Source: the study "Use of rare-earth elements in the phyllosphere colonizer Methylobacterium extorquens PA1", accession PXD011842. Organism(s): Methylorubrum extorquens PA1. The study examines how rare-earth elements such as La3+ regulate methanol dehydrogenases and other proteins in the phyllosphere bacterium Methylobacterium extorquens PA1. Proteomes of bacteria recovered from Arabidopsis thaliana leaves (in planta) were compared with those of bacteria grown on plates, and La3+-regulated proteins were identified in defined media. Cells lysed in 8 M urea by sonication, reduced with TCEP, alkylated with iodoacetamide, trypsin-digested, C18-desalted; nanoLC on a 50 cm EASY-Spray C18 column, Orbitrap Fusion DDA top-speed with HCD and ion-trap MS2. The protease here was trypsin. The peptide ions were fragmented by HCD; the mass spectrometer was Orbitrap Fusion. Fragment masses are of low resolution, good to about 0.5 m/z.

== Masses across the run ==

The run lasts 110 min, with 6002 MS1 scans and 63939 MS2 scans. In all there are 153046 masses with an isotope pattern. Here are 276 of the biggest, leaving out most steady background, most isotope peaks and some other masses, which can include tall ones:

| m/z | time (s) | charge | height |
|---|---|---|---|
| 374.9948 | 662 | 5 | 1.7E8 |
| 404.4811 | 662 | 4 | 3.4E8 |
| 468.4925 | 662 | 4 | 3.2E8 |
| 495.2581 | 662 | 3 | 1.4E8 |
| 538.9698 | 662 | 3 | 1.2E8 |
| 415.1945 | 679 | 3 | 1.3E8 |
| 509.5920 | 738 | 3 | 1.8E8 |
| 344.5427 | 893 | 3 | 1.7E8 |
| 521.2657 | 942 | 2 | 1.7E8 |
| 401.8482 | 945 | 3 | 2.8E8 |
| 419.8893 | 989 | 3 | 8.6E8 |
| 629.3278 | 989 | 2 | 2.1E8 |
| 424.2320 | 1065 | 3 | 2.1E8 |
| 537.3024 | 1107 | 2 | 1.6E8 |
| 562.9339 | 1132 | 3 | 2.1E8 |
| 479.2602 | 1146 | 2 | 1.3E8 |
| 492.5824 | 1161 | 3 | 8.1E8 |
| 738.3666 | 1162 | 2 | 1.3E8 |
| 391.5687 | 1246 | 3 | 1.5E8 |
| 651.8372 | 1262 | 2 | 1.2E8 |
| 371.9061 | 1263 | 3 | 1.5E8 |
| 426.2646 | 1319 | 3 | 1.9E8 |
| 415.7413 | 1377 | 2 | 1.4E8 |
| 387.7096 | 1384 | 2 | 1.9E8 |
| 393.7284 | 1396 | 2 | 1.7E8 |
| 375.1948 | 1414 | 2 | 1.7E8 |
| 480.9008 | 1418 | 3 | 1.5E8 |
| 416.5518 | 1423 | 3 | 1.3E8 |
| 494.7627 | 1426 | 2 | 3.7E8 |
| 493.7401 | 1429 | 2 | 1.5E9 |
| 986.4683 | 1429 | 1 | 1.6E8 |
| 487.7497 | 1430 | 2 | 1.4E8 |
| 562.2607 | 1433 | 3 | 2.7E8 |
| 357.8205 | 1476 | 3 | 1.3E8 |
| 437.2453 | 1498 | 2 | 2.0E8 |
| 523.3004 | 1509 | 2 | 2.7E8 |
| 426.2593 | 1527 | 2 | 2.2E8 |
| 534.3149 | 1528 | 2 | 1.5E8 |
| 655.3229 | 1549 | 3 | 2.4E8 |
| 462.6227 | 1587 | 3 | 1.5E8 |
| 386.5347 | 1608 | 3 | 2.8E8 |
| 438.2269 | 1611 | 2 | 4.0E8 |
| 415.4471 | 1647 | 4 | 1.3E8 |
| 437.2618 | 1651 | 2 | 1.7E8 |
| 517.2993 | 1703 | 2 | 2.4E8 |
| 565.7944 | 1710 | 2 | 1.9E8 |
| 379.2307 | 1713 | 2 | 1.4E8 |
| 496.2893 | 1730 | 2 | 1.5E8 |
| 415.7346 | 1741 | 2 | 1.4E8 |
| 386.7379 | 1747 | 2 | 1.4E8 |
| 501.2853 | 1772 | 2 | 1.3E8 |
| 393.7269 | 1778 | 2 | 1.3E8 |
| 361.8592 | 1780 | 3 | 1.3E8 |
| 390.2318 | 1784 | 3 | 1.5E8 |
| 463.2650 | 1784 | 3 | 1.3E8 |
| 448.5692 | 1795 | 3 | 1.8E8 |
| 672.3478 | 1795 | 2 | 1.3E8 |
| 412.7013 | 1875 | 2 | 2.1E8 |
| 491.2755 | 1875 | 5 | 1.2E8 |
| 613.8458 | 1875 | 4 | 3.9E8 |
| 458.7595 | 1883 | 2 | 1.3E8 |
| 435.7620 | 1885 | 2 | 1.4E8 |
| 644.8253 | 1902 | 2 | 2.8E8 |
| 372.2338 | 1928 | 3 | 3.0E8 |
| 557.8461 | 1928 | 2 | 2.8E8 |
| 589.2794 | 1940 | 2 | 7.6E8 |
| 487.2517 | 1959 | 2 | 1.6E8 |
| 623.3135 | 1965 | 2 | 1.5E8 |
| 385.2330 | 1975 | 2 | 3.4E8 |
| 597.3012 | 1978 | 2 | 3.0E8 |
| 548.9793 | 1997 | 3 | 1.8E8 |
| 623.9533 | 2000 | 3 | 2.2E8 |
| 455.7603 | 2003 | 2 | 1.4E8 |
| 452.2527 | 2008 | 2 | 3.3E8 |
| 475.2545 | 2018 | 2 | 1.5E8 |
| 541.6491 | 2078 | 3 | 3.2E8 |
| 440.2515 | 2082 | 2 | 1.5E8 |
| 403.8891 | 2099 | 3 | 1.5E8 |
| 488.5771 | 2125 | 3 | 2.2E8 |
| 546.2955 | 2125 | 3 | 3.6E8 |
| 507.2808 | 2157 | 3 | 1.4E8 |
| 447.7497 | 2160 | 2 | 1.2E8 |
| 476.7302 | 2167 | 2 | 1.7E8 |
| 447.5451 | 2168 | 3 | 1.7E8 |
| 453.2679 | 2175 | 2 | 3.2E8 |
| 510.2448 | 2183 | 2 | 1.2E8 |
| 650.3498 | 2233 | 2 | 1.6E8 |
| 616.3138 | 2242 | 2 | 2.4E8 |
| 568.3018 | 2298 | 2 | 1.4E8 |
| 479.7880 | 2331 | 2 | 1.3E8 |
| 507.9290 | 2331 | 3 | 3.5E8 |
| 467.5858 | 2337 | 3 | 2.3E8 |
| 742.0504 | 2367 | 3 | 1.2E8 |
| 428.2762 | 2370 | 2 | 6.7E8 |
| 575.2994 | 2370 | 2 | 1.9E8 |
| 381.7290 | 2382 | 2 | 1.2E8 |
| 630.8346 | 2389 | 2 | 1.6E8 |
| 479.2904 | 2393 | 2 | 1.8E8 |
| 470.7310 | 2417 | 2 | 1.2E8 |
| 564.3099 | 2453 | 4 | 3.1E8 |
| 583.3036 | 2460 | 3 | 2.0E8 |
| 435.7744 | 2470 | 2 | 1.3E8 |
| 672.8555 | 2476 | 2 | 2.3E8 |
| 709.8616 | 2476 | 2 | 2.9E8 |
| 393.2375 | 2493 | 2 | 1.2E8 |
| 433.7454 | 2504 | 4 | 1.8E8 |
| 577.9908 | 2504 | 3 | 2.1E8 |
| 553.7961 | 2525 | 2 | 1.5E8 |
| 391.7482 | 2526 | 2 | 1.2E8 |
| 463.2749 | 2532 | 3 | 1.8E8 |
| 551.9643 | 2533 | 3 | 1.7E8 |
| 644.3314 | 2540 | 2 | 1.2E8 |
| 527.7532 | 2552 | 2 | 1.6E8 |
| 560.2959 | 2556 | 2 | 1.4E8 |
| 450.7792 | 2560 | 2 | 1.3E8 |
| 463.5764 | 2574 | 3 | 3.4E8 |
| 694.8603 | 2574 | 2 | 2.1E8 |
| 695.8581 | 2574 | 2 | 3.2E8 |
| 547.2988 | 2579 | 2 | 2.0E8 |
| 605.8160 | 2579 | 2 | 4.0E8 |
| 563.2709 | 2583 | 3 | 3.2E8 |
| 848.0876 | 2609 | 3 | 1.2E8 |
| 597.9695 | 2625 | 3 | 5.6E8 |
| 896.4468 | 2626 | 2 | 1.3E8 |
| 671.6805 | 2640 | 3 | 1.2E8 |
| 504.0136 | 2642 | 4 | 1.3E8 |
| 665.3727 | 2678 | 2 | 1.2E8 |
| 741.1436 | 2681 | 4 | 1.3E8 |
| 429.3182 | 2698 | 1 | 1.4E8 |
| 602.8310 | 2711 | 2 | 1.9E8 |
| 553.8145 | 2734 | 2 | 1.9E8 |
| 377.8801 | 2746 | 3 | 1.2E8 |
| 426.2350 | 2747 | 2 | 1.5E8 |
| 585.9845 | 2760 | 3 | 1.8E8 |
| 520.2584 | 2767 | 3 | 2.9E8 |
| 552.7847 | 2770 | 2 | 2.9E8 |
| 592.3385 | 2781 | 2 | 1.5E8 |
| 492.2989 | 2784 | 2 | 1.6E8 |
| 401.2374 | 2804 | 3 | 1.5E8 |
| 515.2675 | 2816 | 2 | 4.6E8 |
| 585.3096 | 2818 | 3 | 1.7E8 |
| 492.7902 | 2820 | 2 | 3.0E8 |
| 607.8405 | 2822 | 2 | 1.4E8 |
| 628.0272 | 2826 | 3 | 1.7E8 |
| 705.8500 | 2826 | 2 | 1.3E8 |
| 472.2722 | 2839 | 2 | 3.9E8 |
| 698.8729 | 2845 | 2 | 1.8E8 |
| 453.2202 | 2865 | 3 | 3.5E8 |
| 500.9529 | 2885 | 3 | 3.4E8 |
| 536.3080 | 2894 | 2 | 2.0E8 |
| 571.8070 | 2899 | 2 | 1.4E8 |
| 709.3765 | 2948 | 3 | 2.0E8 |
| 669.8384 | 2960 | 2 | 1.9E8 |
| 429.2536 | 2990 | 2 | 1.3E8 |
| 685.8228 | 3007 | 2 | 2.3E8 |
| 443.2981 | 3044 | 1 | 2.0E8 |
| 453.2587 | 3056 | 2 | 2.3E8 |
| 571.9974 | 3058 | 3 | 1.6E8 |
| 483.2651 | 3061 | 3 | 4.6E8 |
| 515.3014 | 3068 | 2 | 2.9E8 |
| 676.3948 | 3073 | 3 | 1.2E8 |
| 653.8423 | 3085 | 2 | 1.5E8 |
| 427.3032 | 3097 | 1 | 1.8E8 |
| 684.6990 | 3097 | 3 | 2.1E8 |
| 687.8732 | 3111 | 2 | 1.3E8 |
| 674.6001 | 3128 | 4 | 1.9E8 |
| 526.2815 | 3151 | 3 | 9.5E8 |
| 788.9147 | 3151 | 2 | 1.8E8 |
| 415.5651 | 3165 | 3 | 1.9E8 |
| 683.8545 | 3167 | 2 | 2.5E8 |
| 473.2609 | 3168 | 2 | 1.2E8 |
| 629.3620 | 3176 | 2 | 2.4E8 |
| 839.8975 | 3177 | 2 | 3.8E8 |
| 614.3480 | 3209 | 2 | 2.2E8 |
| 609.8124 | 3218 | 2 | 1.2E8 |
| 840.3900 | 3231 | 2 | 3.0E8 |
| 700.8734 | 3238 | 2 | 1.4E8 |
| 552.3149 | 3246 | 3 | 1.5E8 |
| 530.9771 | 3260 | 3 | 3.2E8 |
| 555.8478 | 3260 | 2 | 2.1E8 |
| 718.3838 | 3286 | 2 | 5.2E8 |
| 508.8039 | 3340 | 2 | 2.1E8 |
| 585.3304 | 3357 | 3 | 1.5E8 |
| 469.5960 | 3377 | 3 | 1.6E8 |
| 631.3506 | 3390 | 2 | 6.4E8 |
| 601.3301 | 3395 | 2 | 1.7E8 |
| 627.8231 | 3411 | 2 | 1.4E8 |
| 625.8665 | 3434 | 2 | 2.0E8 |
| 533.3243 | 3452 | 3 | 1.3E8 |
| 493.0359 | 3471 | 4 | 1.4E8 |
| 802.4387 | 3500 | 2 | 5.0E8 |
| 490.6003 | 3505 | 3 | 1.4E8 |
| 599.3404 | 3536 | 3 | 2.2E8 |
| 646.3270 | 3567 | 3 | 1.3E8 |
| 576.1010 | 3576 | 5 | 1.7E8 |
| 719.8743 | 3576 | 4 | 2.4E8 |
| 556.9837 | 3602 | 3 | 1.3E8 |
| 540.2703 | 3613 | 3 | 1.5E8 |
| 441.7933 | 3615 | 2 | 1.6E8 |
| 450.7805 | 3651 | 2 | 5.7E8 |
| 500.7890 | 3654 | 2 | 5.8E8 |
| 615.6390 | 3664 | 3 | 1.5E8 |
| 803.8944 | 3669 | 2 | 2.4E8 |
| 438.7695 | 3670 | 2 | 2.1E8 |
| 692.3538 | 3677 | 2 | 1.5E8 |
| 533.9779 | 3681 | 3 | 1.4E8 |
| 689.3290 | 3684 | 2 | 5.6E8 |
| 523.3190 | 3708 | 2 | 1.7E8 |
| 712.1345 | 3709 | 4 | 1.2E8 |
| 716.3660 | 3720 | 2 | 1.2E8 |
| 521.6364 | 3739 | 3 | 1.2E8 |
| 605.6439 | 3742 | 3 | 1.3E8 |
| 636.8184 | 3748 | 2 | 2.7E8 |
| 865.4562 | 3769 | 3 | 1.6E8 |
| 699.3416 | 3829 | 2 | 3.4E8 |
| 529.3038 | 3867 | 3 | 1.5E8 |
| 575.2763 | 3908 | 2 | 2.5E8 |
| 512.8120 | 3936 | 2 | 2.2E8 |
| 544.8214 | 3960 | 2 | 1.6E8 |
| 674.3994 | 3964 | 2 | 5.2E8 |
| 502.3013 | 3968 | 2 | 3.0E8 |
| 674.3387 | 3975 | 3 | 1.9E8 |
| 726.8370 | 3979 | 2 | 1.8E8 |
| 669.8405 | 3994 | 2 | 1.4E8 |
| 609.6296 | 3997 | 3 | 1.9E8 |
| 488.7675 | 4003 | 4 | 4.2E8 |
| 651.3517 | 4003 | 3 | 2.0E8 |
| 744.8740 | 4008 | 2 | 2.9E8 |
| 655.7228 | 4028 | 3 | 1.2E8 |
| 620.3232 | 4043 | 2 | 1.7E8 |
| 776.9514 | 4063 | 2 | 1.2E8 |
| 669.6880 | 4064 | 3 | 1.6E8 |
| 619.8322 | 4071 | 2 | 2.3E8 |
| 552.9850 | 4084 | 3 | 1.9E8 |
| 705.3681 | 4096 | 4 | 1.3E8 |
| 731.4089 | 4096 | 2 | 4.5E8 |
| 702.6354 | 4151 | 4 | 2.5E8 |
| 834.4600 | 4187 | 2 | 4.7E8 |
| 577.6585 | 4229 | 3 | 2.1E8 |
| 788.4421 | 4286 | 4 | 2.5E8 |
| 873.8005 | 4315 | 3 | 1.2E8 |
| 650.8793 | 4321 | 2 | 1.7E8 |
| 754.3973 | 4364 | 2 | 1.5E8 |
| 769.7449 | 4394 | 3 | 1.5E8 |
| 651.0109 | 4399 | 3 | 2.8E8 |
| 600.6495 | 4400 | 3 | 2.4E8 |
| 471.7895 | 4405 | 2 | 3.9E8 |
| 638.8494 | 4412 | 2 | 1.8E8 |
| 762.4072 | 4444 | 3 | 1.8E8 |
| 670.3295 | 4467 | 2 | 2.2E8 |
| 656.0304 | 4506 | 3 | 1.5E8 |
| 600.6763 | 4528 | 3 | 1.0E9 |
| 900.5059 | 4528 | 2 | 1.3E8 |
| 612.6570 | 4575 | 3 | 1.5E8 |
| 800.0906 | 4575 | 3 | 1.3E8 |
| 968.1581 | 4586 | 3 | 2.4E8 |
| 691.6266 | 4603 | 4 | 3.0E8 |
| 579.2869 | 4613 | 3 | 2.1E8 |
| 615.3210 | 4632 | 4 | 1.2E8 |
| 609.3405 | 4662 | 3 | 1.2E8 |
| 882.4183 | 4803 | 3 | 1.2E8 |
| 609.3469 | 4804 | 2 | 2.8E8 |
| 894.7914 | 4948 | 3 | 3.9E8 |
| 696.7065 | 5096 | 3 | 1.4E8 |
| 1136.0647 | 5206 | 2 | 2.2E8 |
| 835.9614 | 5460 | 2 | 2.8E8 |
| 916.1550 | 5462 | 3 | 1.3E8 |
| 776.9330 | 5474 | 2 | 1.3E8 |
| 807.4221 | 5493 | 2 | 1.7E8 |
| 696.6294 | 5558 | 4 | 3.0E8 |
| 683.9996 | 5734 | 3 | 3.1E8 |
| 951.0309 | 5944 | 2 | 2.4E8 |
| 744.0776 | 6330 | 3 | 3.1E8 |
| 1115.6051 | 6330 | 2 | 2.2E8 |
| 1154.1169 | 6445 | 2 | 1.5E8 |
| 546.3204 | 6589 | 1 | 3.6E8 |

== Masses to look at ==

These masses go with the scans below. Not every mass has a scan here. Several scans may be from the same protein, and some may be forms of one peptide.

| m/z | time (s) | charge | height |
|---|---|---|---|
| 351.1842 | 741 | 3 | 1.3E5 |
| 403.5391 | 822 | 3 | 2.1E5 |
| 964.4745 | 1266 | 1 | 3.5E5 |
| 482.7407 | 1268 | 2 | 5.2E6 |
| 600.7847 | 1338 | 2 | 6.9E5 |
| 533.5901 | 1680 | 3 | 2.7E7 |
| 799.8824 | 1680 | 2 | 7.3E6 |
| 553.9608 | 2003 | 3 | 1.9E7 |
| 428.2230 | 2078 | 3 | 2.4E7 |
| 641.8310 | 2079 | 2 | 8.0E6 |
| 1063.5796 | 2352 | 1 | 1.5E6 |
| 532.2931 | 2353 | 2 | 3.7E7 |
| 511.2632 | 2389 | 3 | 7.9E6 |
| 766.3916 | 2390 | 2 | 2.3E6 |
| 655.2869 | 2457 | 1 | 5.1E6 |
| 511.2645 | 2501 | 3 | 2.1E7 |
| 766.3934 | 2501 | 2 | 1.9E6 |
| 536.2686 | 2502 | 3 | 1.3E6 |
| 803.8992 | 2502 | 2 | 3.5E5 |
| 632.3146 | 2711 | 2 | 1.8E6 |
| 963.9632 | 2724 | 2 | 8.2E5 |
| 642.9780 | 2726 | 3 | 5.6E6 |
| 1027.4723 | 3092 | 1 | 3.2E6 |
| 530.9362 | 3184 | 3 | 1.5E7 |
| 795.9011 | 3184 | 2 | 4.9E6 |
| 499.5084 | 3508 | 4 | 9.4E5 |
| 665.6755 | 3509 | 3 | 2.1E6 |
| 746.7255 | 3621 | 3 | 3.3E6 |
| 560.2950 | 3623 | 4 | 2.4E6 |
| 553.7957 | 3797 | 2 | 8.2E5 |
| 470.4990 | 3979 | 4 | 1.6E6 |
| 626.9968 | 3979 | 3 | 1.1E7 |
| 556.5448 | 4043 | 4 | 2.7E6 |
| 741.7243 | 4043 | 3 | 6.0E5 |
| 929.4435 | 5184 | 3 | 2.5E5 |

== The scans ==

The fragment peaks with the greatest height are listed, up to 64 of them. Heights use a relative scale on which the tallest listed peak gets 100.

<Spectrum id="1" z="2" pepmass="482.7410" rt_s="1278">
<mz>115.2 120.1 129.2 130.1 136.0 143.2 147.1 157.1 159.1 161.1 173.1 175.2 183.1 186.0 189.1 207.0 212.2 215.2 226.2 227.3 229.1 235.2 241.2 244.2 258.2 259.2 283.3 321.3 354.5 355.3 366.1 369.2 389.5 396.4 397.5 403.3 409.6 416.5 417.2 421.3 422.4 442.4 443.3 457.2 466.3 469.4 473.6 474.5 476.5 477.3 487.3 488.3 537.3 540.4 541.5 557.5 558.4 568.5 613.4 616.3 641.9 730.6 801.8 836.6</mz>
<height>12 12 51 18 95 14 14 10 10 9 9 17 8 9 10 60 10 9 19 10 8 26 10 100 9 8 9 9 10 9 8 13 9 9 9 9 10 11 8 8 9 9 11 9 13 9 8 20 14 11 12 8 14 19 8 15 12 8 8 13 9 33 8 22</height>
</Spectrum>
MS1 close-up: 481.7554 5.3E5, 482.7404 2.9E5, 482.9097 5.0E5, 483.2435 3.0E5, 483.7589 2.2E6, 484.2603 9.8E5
ID: YANGSLDPK
Reliability: 0.99
Fragment annotation: {"147.1": "y1", "244.2": "y2", "616.3": "y6", "730.6": "y7", "235.2": "b2", "129.2": "y1-H2O", "226.2": "y2-H2O", "207.0": "a2", "321.3": "a3", "473.6": "parent-H2O++"}

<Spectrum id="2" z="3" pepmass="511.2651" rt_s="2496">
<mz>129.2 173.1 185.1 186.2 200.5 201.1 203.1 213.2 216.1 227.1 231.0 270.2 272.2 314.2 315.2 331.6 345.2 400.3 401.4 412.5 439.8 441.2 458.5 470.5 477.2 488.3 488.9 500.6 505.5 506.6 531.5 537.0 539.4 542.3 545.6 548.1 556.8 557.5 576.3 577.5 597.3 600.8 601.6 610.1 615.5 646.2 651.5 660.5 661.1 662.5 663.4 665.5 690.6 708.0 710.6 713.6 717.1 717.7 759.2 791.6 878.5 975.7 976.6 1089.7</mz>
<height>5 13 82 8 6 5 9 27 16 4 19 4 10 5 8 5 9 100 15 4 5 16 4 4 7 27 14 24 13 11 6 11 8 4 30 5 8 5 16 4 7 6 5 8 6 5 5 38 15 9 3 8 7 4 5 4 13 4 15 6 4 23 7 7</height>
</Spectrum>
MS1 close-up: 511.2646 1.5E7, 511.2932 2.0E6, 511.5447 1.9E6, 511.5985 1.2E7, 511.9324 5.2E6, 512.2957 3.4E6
ID: VLTENPSEFDPRK
Reliability: 0.99
Fragment annotation: {"400.3": "y3", "662.5": "y5", "791.6": "y6", "878.5": "y7", "439.8": "y7++", "975.7": "y8", "488.3": "y8++", "1089.7": "y9", "545.6": "y9++", "610.1": "y10++", "660.5": "y11++", "717.1": "y12++", "213.2": "b2", "314.2": "b3", "557.5": "b5", "615.5": "b11++", "129.2": "y1-H2O", "539.4": "b5-H2O", "500.6": "b9-H2O++", "185.1": "a2", "505.5": "parent-H2O+++", "401.4": "y3 iso1", "663.4": "y5 iso1", "976.6": "y8 iso1"}

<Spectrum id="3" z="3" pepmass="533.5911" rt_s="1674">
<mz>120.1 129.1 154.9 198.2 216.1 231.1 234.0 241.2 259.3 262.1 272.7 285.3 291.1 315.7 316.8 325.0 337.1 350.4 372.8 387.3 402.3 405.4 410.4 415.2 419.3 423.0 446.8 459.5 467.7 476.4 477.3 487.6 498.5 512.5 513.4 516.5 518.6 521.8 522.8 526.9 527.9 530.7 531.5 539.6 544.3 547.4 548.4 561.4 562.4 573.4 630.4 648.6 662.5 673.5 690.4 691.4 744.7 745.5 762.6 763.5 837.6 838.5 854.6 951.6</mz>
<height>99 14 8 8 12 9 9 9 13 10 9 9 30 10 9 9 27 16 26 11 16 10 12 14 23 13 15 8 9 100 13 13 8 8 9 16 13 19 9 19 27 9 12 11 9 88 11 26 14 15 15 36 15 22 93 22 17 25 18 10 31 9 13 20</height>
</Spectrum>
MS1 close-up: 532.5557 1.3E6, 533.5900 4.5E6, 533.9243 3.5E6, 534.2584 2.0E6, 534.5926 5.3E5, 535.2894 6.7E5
ID: QRFEEFNTAGQGSK
Reliability: 0.99
Fragment annotation: {"476.4": "y5", "547.4": "y6", "648.6": "y7", "325.0": "y7++", "762.6": "y8", "285.3": "b2", "561.4": "b4", "690.4": "b5", "837.6": "b6", "951.6": "b7", "526.9": "b8++", "402.3": "y4-NH3", "745.5": "y8-NH3", "662.5": "a5", "419.3": "y4 or b6++", "527.9": "parent-H2O+++", "120.1": "immonium F", "477.3": "y5 iso1", "548.4": "y6 iso1", "691.4": "b5 iso1", "763.5": "y8 iso1", "838.5": "b6 iso1"}

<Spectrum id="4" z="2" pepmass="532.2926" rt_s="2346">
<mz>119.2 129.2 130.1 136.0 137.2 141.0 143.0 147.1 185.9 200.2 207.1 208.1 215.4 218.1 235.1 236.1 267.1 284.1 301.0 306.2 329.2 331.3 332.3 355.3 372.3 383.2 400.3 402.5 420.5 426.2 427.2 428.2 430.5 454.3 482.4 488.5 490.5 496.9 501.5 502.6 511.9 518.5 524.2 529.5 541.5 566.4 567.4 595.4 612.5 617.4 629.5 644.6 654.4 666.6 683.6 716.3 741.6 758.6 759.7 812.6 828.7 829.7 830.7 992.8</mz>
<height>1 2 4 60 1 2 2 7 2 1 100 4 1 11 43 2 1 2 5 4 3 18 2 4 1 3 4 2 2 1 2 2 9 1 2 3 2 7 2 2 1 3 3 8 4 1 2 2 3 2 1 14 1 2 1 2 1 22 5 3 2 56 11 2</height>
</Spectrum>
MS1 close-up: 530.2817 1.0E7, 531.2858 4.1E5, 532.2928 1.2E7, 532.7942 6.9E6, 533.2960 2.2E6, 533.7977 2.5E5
ID: AYANDVVLAK
Reliability: 0.99
Fragment annotation: {"147.1": "y1", "218.1": "y2", "331.3": "y3", "430.5": "y4", "529.5": "y5", "644.6": "y6", "758.6": "y7", "829.7": "y8", "496.9": "y9++", "235.1": "b2", "306.2": "b3", "129.2": "y1-H2O", "130.1": "y1-NH3", "812.6": "y8-NH3", "518.5": "b5-NH3", "617.4": "b6-NH3", "207.1": "a2", "136.0": "immonium Y", "759.7": "y7 iso1", "830.7": "y8 iso1"}

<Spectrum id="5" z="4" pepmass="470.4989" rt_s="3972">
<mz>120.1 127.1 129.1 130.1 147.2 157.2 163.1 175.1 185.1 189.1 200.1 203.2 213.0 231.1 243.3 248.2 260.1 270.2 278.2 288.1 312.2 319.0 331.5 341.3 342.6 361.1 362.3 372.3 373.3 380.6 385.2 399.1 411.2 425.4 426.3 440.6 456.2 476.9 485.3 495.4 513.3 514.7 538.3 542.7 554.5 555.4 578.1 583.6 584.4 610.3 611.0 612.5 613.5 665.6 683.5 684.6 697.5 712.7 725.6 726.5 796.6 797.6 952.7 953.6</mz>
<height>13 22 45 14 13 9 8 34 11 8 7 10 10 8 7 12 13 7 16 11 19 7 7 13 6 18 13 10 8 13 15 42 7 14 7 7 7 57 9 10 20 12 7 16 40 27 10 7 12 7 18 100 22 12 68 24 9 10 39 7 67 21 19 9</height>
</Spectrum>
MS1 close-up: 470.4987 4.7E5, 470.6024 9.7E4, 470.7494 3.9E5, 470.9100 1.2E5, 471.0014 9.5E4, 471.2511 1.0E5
ID: KPDGDVLAMGVIEEIHR
Reliability: 0.99
Fragment annotation: {"175.1": "y1", "312.2": "y2", "425.4": "y3", "554.5": "y4", "683.5": "y5", "342.6": "y5++", "952.7": "y8", "476.9": "y8++", "578.1": "y10++", "341.3": "b3", "200.1": "b4++", "513.3": "b5", "612.5": "b6", "725.6": "b7", "399.1": "b8++", "495.4": "b5-H2O", "485.3": "a5", "697.5": "a7", "542.7": "y9++ or b11++", "796.6": "y6 or b8", "613.5": "b6 iso1", "684.6": "y5 iso1", "726.5": "b7 iso1", "953.6": "y8 iso1"}

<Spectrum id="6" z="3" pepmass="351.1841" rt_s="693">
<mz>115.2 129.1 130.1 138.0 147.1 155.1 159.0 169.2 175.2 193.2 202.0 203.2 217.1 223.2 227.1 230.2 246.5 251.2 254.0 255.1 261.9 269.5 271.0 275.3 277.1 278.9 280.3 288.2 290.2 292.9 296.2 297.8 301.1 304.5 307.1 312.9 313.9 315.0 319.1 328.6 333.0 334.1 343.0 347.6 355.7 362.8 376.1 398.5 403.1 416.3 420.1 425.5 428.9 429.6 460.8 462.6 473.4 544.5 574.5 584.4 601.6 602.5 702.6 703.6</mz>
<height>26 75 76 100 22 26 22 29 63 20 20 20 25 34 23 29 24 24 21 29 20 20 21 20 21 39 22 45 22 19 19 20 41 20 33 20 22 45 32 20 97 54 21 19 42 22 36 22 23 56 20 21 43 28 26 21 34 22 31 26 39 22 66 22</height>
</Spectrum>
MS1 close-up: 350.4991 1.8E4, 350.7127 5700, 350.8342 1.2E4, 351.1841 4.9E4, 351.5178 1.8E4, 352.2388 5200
ID: MAM[Oxidation]TGQIRK
Reliability: 0.98
Fragment annotation: {"147.1": "y1", "416.3": "y3", "544.5": "y4", "601.6": "y5", "301.1": "y5++", "702.6": "y6", "425.5": "y7++", "460.8": "y8++", "319.1": "b6++", "175.2": "a2", "703.6": "y6 iso1"}

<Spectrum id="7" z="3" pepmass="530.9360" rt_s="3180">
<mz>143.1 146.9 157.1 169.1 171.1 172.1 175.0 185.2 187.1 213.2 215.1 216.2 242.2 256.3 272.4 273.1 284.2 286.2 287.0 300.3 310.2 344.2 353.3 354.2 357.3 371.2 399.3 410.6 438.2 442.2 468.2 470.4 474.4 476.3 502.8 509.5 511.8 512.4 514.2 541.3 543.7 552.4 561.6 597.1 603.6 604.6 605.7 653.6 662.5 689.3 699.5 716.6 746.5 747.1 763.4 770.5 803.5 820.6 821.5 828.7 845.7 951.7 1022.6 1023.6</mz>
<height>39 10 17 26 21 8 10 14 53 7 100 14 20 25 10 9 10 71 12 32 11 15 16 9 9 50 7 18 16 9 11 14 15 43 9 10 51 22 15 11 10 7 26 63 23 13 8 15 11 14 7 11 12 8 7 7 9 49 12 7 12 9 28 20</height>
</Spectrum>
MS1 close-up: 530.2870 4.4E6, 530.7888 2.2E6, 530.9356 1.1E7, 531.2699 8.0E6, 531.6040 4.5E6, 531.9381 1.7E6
ID: VDALAVAMGTSHGAYK
Reliability: 0.99
Fragment annotation: {"310.2": "y2", "438.2": "y4", "662.5": "y6", "763.4": "y7", "820.6": "y8", "410.6": "y8++", "476.3": "y9++", "1022.6": "y10", "511.8": "y10++", "561.6": "y11++", "597.1": "y12++", "653.6": "y13++", "689.3": "y14++", "746.5": "y15++", "215.1": "b2", "286.2": "b3", "399.3": "b4", "470.4": "b5", "187.1": "a2", "821.5": "y8 iso1", "1023.6": "y10 iso1"}

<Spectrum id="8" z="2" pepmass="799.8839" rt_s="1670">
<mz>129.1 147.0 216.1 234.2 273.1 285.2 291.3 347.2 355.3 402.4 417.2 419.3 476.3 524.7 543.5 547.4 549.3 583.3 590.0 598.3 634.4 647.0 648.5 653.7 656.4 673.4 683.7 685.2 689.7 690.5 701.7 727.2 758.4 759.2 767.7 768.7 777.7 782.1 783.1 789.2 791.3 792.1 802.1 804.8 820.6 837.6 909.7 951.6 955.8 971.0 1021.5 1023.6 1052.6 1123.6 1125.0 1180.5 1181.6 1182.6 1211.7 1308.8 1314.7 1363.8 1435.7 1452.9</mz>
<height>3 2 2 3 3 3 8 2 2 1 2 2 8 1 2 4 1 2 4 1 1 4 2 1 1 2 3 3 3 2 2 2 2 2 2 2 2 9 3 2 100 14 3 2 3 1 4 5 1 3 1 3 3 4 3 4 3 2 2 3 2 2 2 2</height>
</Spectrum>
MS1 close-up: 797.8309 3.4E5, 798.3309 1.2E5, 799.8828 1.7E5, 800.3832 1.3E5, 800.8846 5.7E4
Same neutral mass as scan 3, at another charge and at about the same time. Recurring here: that scan's b2, b7, y5 and y6.
ID: QRFEEFNTAGQGSK
Reliability: 0.99
Fragment annotation: {"234.2": "y2", "291.3": "y3", "419.3": "y4", "476.3": "y5", "547.4": "y6", "1314.7": "y12", "285.2": "b2", "951.6": "b7", "1052.6": "b8", "1123.6": "b9", "1180.5": "b10", "1308.8": "b11", "129.1": "y1-H2O", "543.5": "b4-H2O", "673.4": "b5-NH3", "791.3": "parent-H2O++", "1181.6": "b10 iso1"}

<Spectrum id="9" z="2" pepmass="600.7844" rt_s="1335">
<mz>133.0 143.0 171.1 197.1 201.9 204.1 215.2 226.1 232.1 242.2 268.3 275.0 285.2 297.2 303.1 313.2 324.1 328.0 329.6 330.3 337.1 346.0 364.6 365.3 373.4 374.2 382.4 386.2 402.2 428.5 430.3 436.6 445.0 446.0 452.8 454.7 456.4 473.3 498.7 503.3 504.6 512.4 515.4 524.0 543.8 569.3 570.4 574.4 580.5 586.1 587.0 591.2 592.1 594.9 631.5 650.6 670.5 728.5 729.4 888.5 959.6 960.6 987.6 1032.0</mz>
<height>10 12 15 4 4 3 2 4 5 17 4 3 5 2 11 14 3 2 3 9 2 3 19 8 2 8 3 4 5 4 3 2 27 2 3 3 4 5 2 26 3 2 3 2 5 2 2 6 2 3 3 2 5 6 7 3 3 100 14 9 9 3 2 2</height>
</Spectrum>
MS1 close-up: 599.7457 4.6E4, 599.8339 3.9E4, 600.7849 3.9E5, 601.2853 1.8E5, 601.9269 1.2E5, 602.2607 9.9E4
ID: AVAAC[Carbamidomethyl]PGAPAC[Carbamidomethyl]R
Reliability: 0.99
Fragment annotation: {"503.3": "y4", "574.4": "y5", "631.5": "y6", "728.5": "y7", "364.6": "y7++", "888.5": "y8", "445.0": "y8++", "959.6": "y9", "171.1": "b2", "242.2": "b3", "313.2": "b4", "473.3": "b5", "143.0": "a2", "729.4": "y7 iso1", "960.6": "y9 iso1"}

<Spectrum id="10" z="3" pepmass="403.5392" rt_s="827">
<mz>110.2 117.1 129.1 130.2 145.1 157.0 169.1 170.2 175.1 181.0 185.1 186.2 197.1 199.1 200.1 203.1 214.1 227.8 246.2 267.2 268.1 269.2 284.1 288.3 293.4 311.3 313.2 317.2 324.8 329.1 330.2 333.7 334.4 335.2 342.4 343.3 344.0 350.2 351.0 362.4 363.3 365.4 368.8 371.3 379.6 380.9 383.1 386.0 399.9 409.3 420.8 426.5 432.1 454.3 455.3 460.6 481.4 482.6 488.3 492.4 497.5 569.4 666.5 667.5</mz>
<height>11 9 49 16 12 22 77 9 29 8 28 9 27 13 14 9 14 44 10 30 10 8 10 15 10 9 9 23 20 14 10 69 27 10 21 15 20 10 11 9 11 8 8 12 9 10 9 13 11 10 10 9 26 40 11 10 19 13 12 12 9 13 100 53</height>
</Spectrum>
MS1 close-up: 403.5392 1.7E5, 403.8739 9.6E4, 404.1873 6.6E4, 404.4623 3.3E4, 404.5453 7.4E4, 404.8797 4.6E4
ID: SGTTPVPDHAAR
Reliability: 0.99
Fragment annotation: {"175.1": "y1", "317.2": "y3", "454.3": "y4", "227.8": "y4++", "569.4": "y5", "666.5": "y6", "333.7": "y6++", "145.1": "b2", "117.1": "a2", "246.2": "y2 or b3", "110.2": "immonium H", "455.3": "y4 iso1", "667.5": "y6 iso1"}

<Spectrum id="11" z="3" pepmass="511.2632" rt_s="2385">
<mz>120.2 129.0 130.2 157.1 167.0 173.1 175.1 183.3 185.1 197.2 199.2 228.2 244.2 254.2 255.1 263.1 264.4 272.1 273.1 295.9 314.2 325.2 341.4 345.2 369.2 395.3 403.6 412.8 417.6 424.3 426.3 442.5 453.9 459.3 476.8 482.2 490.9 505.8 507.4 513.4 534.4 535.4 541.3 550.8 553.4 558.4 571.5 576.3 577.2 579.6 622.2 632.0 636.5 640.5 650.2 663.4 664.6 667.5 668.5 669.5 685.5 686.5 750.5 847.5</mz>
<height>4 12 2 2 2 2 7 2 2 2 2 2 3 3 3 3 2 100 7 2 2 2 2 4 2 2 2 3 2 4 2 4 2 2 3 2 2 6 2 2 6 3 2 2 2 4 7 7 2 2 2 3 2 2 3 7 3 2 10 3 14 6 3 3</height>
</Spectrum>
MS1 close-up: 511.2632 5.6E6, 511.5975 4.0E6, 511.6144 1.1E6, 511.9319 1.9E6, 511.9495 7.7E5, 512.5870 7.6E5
ID: KVLTENPSEFDPR
Reliability: 0.99
Fragment annotation: {"175.1": "y1", "272.1": "y2", "534.4": "y4", "663.4": "y5", "750.5": "y6", "847.5": "y7", "228.2": "b2", "341.4": "b3", "442.5": "b4", "571.5": "b5", "685.5": "b6", "553.4": "b5-H2O", "667.5": "b6-H2O", "668.5": "b6-NH3", "120.2": "immonium F", "535.4": "y4 iso1", "669.5": "b6-NH3 iso1", "686.5": "b6 iso1"}

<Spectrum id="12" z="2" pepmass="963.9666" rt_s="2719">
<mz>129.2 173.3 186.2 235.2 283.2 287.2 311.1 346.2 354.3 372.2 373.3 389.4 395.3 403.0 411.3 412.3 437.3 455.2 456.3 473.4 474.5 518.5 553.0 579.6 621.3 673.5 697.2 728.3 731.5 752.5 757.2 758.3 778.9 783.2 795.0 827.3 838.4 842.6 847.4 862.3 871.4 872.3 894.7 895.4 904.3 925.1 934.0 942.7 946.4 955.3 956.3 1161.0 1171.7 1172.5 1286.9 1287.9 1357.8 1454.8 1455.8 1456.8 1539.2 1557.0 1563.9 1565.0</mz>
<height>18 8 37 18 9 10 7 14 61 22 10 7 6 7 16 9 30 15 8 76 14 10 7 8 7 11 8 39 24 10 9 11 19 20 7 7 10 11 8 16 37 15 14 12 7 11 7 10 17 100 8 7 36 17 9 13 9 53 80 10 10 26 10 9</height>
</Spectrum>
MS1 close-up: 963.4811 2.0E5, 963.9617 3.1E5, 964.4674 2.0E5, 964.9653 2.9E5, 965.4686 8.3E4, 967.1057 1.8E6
ID: ADGKTPADYNYNVEITR
Reliability: 0.99
Fragment annotation: {"389.4": "y3", "518.5": "y4", "731.5": "y6", "894.7": "y7", "1171.7": "y9", "1286.9": "y10", "1357.8": "y11", "1454.8": "y12", "728.3": "y12++", "842.6": "y14++", "372.2": "b4", "473.4": "b5", "354.3": "b4-H2O", "455.2": "b5-H2O", "955.3": "parent-H2O++", "474.5": "b5 iso1", "1172.5": "y9 iso1"}

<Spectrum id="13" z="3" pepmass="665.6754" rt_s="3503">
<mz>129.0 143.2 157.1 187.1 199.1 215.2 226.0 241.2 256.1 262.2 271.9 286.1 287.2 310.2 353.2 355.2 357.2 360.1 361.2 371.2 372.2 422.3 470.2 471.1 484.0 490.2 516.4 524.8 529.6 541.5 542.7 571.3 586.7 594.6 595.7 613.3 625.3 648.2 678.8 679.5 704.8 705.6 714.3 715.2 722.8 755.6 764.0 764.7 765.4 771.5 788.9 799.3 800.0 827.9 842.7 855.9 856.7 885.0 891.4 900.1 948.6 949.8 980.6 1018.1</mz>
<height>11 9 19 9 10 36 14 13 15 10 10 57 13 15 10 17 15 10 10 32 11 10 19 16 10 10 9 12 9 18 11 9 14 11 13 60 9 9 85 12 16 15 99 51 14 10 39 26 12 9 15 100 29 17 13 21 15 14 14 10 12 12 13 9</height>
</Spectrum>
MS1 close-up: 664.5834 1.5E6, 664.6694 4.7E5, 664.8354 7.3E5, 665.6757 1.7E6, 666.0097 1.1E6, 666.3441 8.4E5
Against scan 7, the neutral mass is about 404.22 Da heavier. The peaks in common include scan 7's b2, b3 and b5. Shifted by that mass, divided by the ion's charge: scan 7's y2 to 714.3 (y5 here), y9++ to 678.8 (y12++ here), y12++ to 799.3 (y15++ here), y13++ to 855.9 (y16++ here), y15++ to 948.6 (y18++ here).
ID: VDALAVAMGTSHGAYKFTR
Reliability: 0.99
Fragment annotation: {"714.3": "y5", "613.3": "y11++", "678.8": "y12++", "799.3": "y15++", "855.9": "y16++", "594.6": "y17+++", "948.6": "y18++", "215.2": "b2", "286.1": "b3", "470.2": "b5", "771.5": "b8", "722.8": "b15++", "157.1": "y1-H2O", "187.1": "a2", "371.2": "a4", "715.2": "y5 iso1"}

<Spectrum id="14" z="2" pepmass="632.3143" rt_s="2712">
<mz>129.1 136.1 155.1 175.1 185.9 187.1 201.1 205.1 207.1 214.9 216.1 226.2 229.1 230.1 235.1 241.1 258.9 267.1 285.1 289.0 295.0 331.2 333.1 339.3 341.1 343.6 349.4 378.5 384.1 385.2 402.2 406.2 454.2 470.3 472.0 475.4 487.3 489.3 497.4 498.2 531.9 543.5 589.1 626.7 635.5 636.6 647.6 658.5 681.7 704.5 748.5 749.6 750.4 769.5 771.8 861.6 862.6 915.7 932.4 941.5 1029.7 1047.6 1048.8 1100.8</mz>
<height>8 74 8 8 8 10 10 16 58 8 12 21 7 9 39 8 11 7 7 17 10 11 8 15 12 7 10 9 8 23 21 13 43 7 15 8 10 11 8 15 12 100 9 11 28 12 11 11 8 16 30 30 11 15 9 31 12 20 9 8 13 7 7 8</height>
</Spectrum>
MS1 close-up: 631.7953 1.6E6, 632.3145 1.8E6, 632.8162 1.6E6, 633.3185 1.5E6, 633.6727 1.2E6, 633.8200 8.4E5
Against scan 1, the neutral mass is about 299.15 Da heavier. The peaks in common include scan 1's b2. Moved by the same mass: scan 1's y2 to 543.5 (y5 here), y6 to 915.7 (y9 here), y7 to 1029.7 (y10 here).
ID: YANGSLDPKIDA
Reliability: 0.99
Fragment annotation: {"205.1": "y2", "543.5": "y5", "658.5": "y6", "771.8": "y7", "915.7": "y9", "1029.7": "y10", "1100.8": "y11", "235.1": "b2", "349.4": "b3", "406.2": "b4", "187.1": "y2-H2O", "331.2": "b3-H2O", "475.4": "b5-H2O", "207.1": "a2"}

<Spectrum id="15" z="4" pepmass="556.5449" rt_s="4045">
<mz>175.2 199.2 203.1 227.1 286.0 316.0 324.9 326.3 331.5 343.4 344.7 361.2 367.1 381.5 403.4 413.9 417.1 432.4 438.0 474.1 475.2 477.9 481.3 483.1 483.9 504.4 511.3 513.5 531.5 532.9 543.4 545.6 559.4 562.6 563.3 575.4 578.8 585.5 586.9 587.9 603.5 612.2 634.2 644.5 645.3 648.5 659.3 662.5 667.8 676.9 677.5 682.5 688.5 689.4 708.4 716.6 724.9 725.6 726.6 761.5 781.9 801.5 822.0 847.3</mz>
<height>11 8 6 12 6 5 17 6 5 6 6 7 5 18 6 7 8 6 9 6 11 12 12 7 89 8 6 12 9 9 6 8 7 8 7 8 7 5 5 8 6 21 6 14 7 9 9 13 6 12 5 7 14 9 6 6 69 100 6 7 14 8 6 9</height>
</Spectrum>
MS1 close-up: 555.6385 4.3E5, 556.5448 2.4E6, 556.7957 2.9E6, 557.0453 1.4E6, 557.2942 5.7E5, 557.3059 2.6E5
ID: TGSDVAMIPEVANHLIASGGKR
Reliability: 0.99
Fragment annotation: {"175.2": "y1", "417.1": "y4", "504.4": "y5", "575.4": "y6", "688.5": "y7", "801.5": "y8", "562.6": "y11++", "612.2": "y12++", "676.9": "y13++", "724.9": "y14++", "483.9": "y14+++", "781.9": "y15++", "847.3": "y16++", "361.2": "b4", "531.5": "b6", "662.5": "b7", "644.5": "b7-H2O", "645.3": "b7-H2O iso1"}

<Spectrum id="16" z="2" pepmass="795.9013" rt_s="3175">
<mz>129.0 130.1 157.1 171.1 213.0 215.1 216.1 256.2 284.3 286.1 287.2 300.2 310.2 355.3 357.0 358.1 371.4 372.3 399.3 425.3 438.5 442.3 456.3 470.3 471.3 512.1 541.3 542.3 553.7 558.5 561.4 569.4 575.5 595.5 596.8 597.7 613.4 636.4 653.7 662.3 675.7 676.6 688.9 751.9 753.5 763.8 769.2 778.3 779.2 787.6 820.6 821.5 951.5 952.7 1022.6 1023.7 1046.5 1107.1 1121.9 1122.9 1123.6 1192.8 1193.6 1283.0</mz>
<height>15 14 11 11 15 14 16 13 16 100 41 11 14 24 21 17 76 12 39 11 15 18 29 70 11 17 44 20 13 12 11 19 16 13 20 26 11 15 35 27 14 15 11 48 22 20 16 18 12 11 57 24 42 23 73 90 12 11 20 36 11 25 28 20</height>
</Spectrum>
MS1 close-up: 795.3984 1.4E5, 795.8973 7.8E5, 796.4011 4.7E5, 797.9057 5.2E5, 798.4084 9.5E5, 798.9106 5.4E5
Same neutral mass as scan 7, at another charge and at about the same time. Shared peaks include scan 7's y4, y6, y8, y10, y10++, y11++, y13++ and y14++.
ID: VDALAVAMGTSHGAYK
Reliability: 0.99
Fragment annotation: {"310.2": "y2", "438.5": "y4", "575.5": "y5", "662.3": "y6", "820.6": "y8", "951.5": "y9", "1022.6": "y10", "512.1": "y10++", "1121.9": "y11", "561.4": "y11++", "653.7": "y13++", "688.9": "y14++", "215.1": "b2", "286.1": "b3", "399.3": "b4", "470.3": "b5", "569.4": "b6", "753.5": "b8-H2O", "371.4": "a4", "442.3": "a5", "541.3": "a6", "596.8": "y12++ or b13-H2O++", "1192.8": "y12 or b13-H2O", "471.3": "b5 iso1", "821.5": "y8 iso1", "952.7": "y9 iso1"}

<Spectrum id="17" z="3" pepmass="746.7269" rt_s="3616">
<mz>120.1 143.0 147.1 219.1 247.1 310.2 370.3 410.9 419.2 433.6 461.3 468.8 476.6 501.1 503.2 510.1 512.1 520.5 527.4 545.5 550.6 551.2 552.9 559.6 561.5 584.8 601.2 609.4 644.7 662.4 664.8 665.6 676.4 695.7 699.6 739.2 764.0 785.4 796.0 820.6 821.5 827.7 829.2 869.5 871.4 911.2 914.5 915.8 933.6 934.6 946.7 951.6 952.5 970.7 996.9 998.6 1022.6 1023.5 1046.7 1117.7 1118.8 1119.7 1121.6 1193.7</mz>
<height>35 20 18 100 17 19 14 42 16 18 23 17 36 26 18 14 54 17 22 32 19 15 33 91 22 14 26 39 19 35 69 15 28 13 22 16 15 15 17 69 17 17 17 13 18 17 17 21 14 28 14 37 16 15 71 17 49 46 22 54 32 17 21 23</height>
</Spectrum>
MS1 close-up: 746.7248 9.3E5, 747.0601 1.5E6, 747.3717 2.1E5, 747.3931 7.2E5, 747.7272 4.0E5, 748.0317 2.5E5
Relative to scan 16, this peptide measures about 647.37 Da heavier. Recurring here: that scan's y2, y6, y8, y9, y10, y10++, y11 and y11++. Moved by the same mass: scan 16's b3 to 933.6 (b9 here), b5 to 1117.7 (b11 here).
ID: FVTATKVDALAVAMGTSHGAYK
Reliability: 0.99
Fragment annotation: {"310.2": "y2", "662.4": "y6", "820.6": "y8", "410.9": "y8++", "951.6": "y9", "476.6": "y9++", "1022.6": "y10", "512.1": "y10++", "1121.6": "y11", "561.5": "y11++", "796.0": "y16++", "996.9": "y20++", "664.8": "y20+++", "247.1": "b2", "520.5": "b5", "933.6": "b9", "1117.7": "b11", "559.6": "b11++", "550.6": "b11-H2O++", "219.1": "a2", "644.7": "b13++ or y13-H2O++", "1046.7": "b10 or b21++", "120.1": "immonium F", "821.5": "y8 iso1", "952.5": "y9 iso1", "1118.8": "b11 iso1"}

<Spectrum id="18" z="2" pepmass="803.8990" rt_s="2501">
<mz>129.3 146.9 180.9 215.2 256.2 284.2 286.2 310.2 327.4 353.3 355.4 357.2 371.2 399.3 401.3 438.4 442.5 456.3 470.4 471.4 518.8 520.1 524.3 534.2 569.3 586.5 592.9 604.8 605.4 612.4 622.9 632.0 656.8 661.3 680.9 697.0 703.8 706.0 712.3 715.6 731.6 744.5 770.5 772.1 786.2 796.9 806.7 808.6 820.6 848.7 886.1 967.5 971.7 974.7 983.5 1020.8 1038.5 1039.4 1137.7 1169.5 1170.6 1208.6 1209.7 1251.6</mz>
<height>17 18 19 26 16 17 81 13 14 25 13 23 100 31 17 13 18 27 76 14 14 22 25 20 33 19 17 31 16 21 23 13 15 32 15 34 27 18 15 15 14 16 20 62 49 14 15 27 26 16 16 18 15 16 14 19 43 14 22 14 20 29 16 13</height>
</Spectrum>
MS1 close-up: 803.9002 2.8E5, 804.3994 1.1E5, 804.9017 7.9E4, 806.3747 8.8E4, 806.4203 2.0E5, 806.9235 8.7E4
Against scan 16, the neutral mass is about 16.00 Da heavier. Recurring here: scan 16's b2, b3, b4, b5, y2, y4 and y8. Shifted by that mass, divided by the ion's charge: scan 16's y9 to 967.5, y10 to 1038.5, y11 to 1137.7, y13++ to 661.3, y14++ to 697.0.
ID: VDALAVAM[Oxidation]GTSHGAYK
Reliability: 0.99
Fragment annotation: {"310.2": "y2", "438.4": "y4", "820.6": "y8", "967.5": "y9", "1038.5": "y10", "1137.7": "y11", "604.8": "y12++", "661.3": "y13++", "697.0": "y14++", "215.2": "b2", "286.2": "b3", "399.3": "b4", "470.4": "b5", "1169.5": "b12", "442.5": "a5", "612.4": "a7", "569.3": "b6 or y11++", "1208.6": "y12 or b13-H2O", "471.4": "b5 iso1", "1039.4": "y10 iso1"}

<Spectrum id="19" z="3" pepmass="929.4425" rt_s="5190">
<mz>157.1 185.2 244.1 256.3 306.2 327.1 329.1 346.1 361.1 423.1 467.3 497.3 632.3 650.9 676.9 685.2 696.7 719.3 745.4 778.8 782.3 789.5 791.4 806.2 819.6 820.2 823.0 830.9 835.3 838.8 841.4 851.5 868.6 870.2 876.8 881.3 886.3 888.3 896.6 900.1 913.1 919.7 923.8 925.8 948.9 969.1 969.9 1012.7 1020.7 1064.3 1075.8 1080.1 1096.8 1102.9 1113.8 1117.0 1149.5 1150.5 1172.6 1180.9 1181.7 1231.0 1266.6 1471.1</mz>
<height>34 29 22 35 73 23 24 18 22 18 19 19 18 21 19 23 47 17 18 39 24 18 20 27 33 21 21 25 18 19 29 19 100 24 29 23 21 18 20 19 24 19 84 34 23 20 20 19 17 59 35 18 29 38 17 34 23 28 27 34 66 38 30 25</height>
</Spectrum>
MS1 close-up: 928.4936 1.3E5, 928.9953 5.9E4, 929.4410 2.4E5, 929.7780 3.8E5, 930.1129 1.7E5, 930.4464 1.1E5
ID: LAAAVEFMHTATLLHDDVVDESDMR
Reliability: 0.90
Fragment annotation: {"306.2": "y2", "851.5": "y7", "823.0": "y14++", "1117.0": "y19++", "1180.9": "y20++", "1231.0": "y21++", "868.6": "y23+++", "185.2": "b2", "256.3": "b3", "327.1": "b4", "1075.8": "b20++", "900.1": "y16-H2O++", "157.1": "a2 or y1-H2O", "923.8": "parent-H2O+++"}

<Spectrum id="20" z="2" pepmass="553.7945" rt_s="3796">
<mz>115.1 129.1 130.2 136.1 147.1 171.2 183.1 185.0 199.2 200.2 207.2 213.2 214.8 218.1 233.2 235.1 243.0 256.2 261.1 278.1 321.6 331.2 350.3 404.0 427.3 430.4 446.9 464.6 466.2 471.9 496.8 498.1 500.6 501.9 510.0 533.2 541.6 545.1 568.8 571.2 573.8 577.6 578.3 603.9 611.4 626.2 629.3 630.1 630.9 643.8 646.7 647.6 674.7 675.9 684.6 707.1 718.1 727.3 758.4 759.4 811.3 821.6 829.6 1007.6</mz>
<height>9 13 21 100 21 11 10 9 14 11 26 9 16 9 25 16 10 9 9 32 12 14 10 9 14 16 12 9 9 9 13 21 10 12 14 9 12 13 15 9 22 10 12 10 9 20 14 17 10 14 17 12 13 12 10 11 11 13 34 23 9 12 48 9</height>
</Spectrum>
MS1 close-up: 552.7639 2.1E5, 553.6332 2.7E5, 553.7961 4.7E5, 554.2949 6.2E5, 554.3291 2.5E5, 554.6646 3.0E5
Relative to scan 4, the neutral mass is about 43.00 Da heavier. Shared peaks include scan 4's y1, y2, y3, y4, y7, y8 and y9++. Moved by the same mass: that scan's b2 to 278.1.
ID: [Carbamyl]-AYANDVVLAK
Reliability: 0.80
Fragment annotation: {"147.1": "y1", "218.1": "y2", "331.2": "y3", "430.4": "y4", "758.4": "y7", "829.6": "y8", "496.8": "y9++", "115.1": "b1", "278.1": "b2", "578.3": "b5", "136.1": "immonium Y"}

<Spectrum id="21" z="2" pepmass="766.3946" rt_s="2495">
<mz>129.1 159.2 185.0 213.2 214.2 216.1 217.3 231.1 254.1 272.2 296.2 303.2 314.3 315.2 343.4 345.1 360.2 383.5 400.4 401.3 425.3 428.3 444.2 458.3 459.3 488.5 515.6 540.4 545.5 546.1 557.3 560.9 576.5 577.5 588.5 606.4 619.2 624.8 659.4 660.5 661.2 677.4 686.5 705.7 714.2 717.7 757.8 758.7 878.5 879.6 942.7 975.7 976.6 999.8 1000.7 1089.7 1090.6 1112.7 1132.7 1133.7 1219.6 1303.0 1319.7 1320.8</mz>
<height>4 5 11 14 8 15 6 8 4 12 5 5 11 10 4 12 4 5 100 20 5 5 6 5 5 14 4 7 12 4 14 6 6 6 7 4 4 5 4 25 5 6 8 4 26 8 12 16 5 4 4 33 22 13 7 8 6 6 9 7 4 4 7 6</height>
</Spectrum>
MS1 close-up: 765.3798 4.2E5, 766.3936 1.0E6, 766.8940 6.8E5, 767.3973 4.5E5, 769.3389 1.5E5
The same neutral mass as scan 2, at another charge and at about the same time. The peaks in common include that scan's b5, y3, y7, y8, y8++, y9, y9++ and y11++.
ID: VLTENPSEFDPRK
Reliability: 0.99
Fragment annotation: {"303.2": "y2", "400.4": "y3", "515.6": "y4", "878.5": "y7", "975.7": "y8", "488.5": "y8++", "1089.7": "y9", "545.5": "y9++", "1319.7": "y11", "660.5": "y11++", "213.2": "b2", "314.3": "b3", "557.3": "b5", "1132.7": "b10", "383.5": "y3-NH3", "296.2": "b3-H2O", "425.3": "b4-H2O", "540.4": "b5-NH3", "999.8": "b9-H2O", "185.0": "a2", "757.8": "parent-H2O++", "401.3": "y3 iso1", "976.6": "y8 iso1", "1090.6": "y9 iso1", "1133.7": "b10 iso1", "1320.8": "y11 iso1"}

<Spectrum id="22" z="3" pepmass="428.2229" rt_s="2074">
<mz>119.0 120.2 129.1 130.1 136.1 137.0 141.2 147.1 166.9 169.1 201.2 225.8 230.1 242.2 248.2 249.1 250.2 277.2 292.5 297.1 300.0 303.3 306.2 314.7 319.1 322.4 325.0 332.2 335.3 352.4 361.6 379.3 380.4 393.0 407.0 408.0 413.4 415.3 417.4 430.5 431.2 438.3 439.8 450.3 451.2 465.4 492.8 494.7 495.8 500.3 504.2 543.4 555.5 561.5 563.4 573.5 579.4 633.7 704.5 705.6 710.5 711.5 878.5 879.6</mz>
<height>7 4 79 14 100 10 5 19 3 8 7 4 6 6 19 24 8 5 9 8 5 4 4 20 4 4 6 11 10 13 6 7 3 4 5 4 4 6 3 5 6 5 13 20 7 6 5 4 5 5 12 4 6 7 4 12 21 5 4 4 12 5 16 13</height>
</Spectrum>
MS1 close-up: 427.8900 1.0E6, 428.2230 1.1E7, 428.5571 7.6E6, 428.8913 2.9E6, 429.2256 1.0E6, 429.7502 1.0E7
ID: YLKPAMEAMTK
Reliability: 0.99
Fragment annotation: {"147.1": "y1", "248.2": "y2", "379.3": "y3", "450.3": "y4", "579.4": "y5", "710.5": "y6", "878.5": "y8", "439.8": "y8++", "504.2": "y9++", "277.2": "b2", "573.5": "b5", "704.5": "b6", "417.4": "b7++", "129.1": "y1-H2O", "249.1": "a2", "136.1": "immonium Y", "451.2": "y4 iso1", "711.5": "y6 iso1"}

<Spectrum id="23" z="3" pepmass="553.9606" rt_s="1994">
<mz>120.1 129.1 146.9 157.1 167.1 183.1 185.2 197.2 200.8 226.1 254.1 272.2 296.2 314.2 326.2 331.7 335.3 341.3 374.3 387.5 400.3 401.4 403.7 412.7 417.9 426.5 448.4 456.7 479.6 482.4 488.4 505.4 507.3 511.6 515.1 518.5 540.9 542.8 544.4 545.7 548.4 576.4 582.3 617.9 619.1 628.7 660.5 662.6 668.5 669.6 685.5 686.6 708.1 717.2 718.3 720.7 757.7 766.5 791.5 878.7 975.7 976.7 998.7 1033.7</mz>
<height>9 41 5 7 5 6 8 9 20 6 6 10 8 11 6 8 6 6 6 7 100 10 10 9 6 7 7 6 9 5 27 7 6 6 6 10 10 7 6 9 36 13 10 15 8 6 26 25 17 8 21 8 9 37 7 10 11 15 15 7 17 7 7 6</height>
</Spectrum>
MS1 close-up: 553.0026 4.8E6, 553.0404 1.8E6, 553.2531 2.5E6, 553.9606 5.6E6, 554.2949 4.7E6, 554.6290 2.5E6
Relative to scan 21, the neutral mass is about 128.09 Da heavier. Recurring here: that scan's y3, y7, y8, y8++, y9++ and y11++. Moved by the same mass: scan 21's b2 to 341.3 (b3 here), b5 to 685.5 (b6 here).
ID: KVLTENPSEFDPRK
Reliability: 0.99
Fragment annotation: {"400.3": "y3", "200.8": "y3++", "662.6": "y5", "791.5": "y6", "878.7": "y7", "975.7": "y8", "488.4": "y8++", "545.7": "y9++", "660.5": "y11++", "717.2": "y12++", "766.5": "y13++", "341.3": "b3", "685.5": "b6", "998.7": "b9", "129.1": "y1-H2O", "479.6": "y8-H2O++", "708.1": "y12-H2O++", "668.5": "b6-NH3", "757.7": "b13++ or y13-H2O++", "548.4": "parent-H2O+++", "120.1": "immonium F", "401.4": "y3 iso1", "669.6": "b6-NH3 iso1", "686.6": "b6 iso1", "976.7": "y8 iso1"}

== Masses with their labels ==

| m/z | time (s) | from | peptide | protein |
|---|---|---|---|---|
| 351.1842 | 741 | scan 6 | MAM[Oxidation]TGQIRK | fba |
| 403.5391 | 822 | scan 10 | SGTTPVPDHAAR | cobG |
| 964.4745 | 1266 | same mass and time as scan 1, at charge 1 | YANGSLDPK | fba |
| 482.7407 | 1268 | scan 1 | YANGSLDPK | fba |
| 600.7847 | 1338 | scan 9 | AVAAC[Carbamidomethyl]PGAPAC[Carbamidomethyl]R | cobG |
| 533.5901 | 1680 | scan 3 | QRFEEFNTAGQGSK | fba |
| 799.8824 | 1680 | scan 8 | QRFEEFNTAGQGSK | fba |
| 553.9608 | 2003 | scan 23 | KVLTENPSEFDPRK | fba |
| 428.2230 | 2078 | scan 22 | YLKPAMEAMTK | fba |
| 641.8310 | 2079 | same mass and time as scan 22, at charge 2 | YLKPAMEAMTK | fba |
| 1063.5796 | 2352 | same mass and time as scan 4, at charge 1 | AYANDVVLAK | fba |
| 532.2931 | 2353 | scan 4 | AYANDVVLAK | fba |
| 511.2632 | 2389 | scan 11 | KVLTENPSEFDPR | fba |
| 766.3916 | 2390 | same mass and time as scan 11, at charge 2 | KVLTENPSEFDPR | fba |
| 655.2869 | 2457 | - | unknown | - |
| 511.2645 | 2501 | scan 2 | VLTENPSEFDPRK | fba |
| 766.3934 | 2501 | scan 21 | VLTENPSEFDPRK | fba |
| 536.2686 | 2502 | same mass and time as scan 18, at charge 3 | VDALAVAM[Oxidation]GTSHGAYK | fba |
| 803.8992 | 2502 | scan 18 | VDALAVAM[Oxidation]GTSHGAYK | fba |
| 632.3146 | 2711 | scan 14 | YANGSLDPKIDA | fba |
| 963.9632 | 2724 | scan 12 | ADGKTPADYNYNVEITR | fba |
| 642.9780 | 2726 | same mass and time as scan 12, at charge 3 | ADGKTPADYNYNVEITR | fba |
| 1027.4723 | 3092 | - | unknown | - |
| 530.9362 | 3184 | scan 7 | VDALAVAMGTSHGAYK | fba |
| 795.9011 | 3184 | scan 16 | VDALAVAMGTSHGAYK | fba |
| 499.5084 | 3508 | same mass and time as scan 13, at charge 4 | VDALAVAMGTSHGAYKFTR | fba |
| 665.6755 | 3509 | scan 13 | VDALAVAMGTSHGAYKFTR | fba |
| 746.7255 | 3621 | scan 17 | FVTATKVDALAVAMGTSHGAYK | fba |
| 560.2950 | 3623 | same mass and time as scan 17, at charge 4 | FVTATKVDALAVAMGTSHGAYK | fba |
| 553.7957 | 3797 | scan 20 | [Carbamyl]-AYANDVVLAK (uncertain) | fba, if the peptide is right |
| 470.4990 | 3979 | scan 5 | KPDGDVLAMGVIEEIHR | fba |
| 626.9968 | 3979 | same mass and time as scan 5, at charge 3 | KPDGDVLAMGVIEEIHR | fba |
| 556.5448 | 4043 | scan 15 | TGSDVAMIPEVANHLIASGGKR | Octaprenyl diphosphate synthase (A0AAX3WCA5) |
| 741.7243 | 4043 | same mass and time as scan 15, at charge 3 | TGSDVAMIPEVANHLIASGGKR | Octaprenyl diphosphate synthase (A0AAX3WCA5) |
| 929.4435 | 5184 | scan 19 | LAAAVEFMHTATLLHDDVVDESDMR | Octaprenyl diphosphate synthase (A0AAX3WCA5) |

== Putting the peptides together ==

- Scans 1, 2, 3, 4, 5, 6, 7, 8, 11, 12, 13, 14, 16, 17, 18, 21, 22 and 23: 14 peptides of Fructose-1,6-bisphosphate aldolase (fba, A0A1S1NYK5, Methylorubrum extorquens). These scans cover residues 55-64, 110-126, 181-222, 282-314, 318-331 and 344-355 of its 355 residues. Scan 20 may belong here too.
- Scans 9 and 10: 2 peptides of Precorrin-3B synthase (cobG, A0AAX3WMU8, Methylorubrum extorquens). These scans cover residues 319-342 of its 427 residues.
- Scans 15 and 19: 2 peptides of Octaprenyl diphosphate synthase (KEC54_17230, A0AAX3WCA5, Methylorubrum extorquens). These scans cover residues 40-61 and 85-109 of its 340 residues.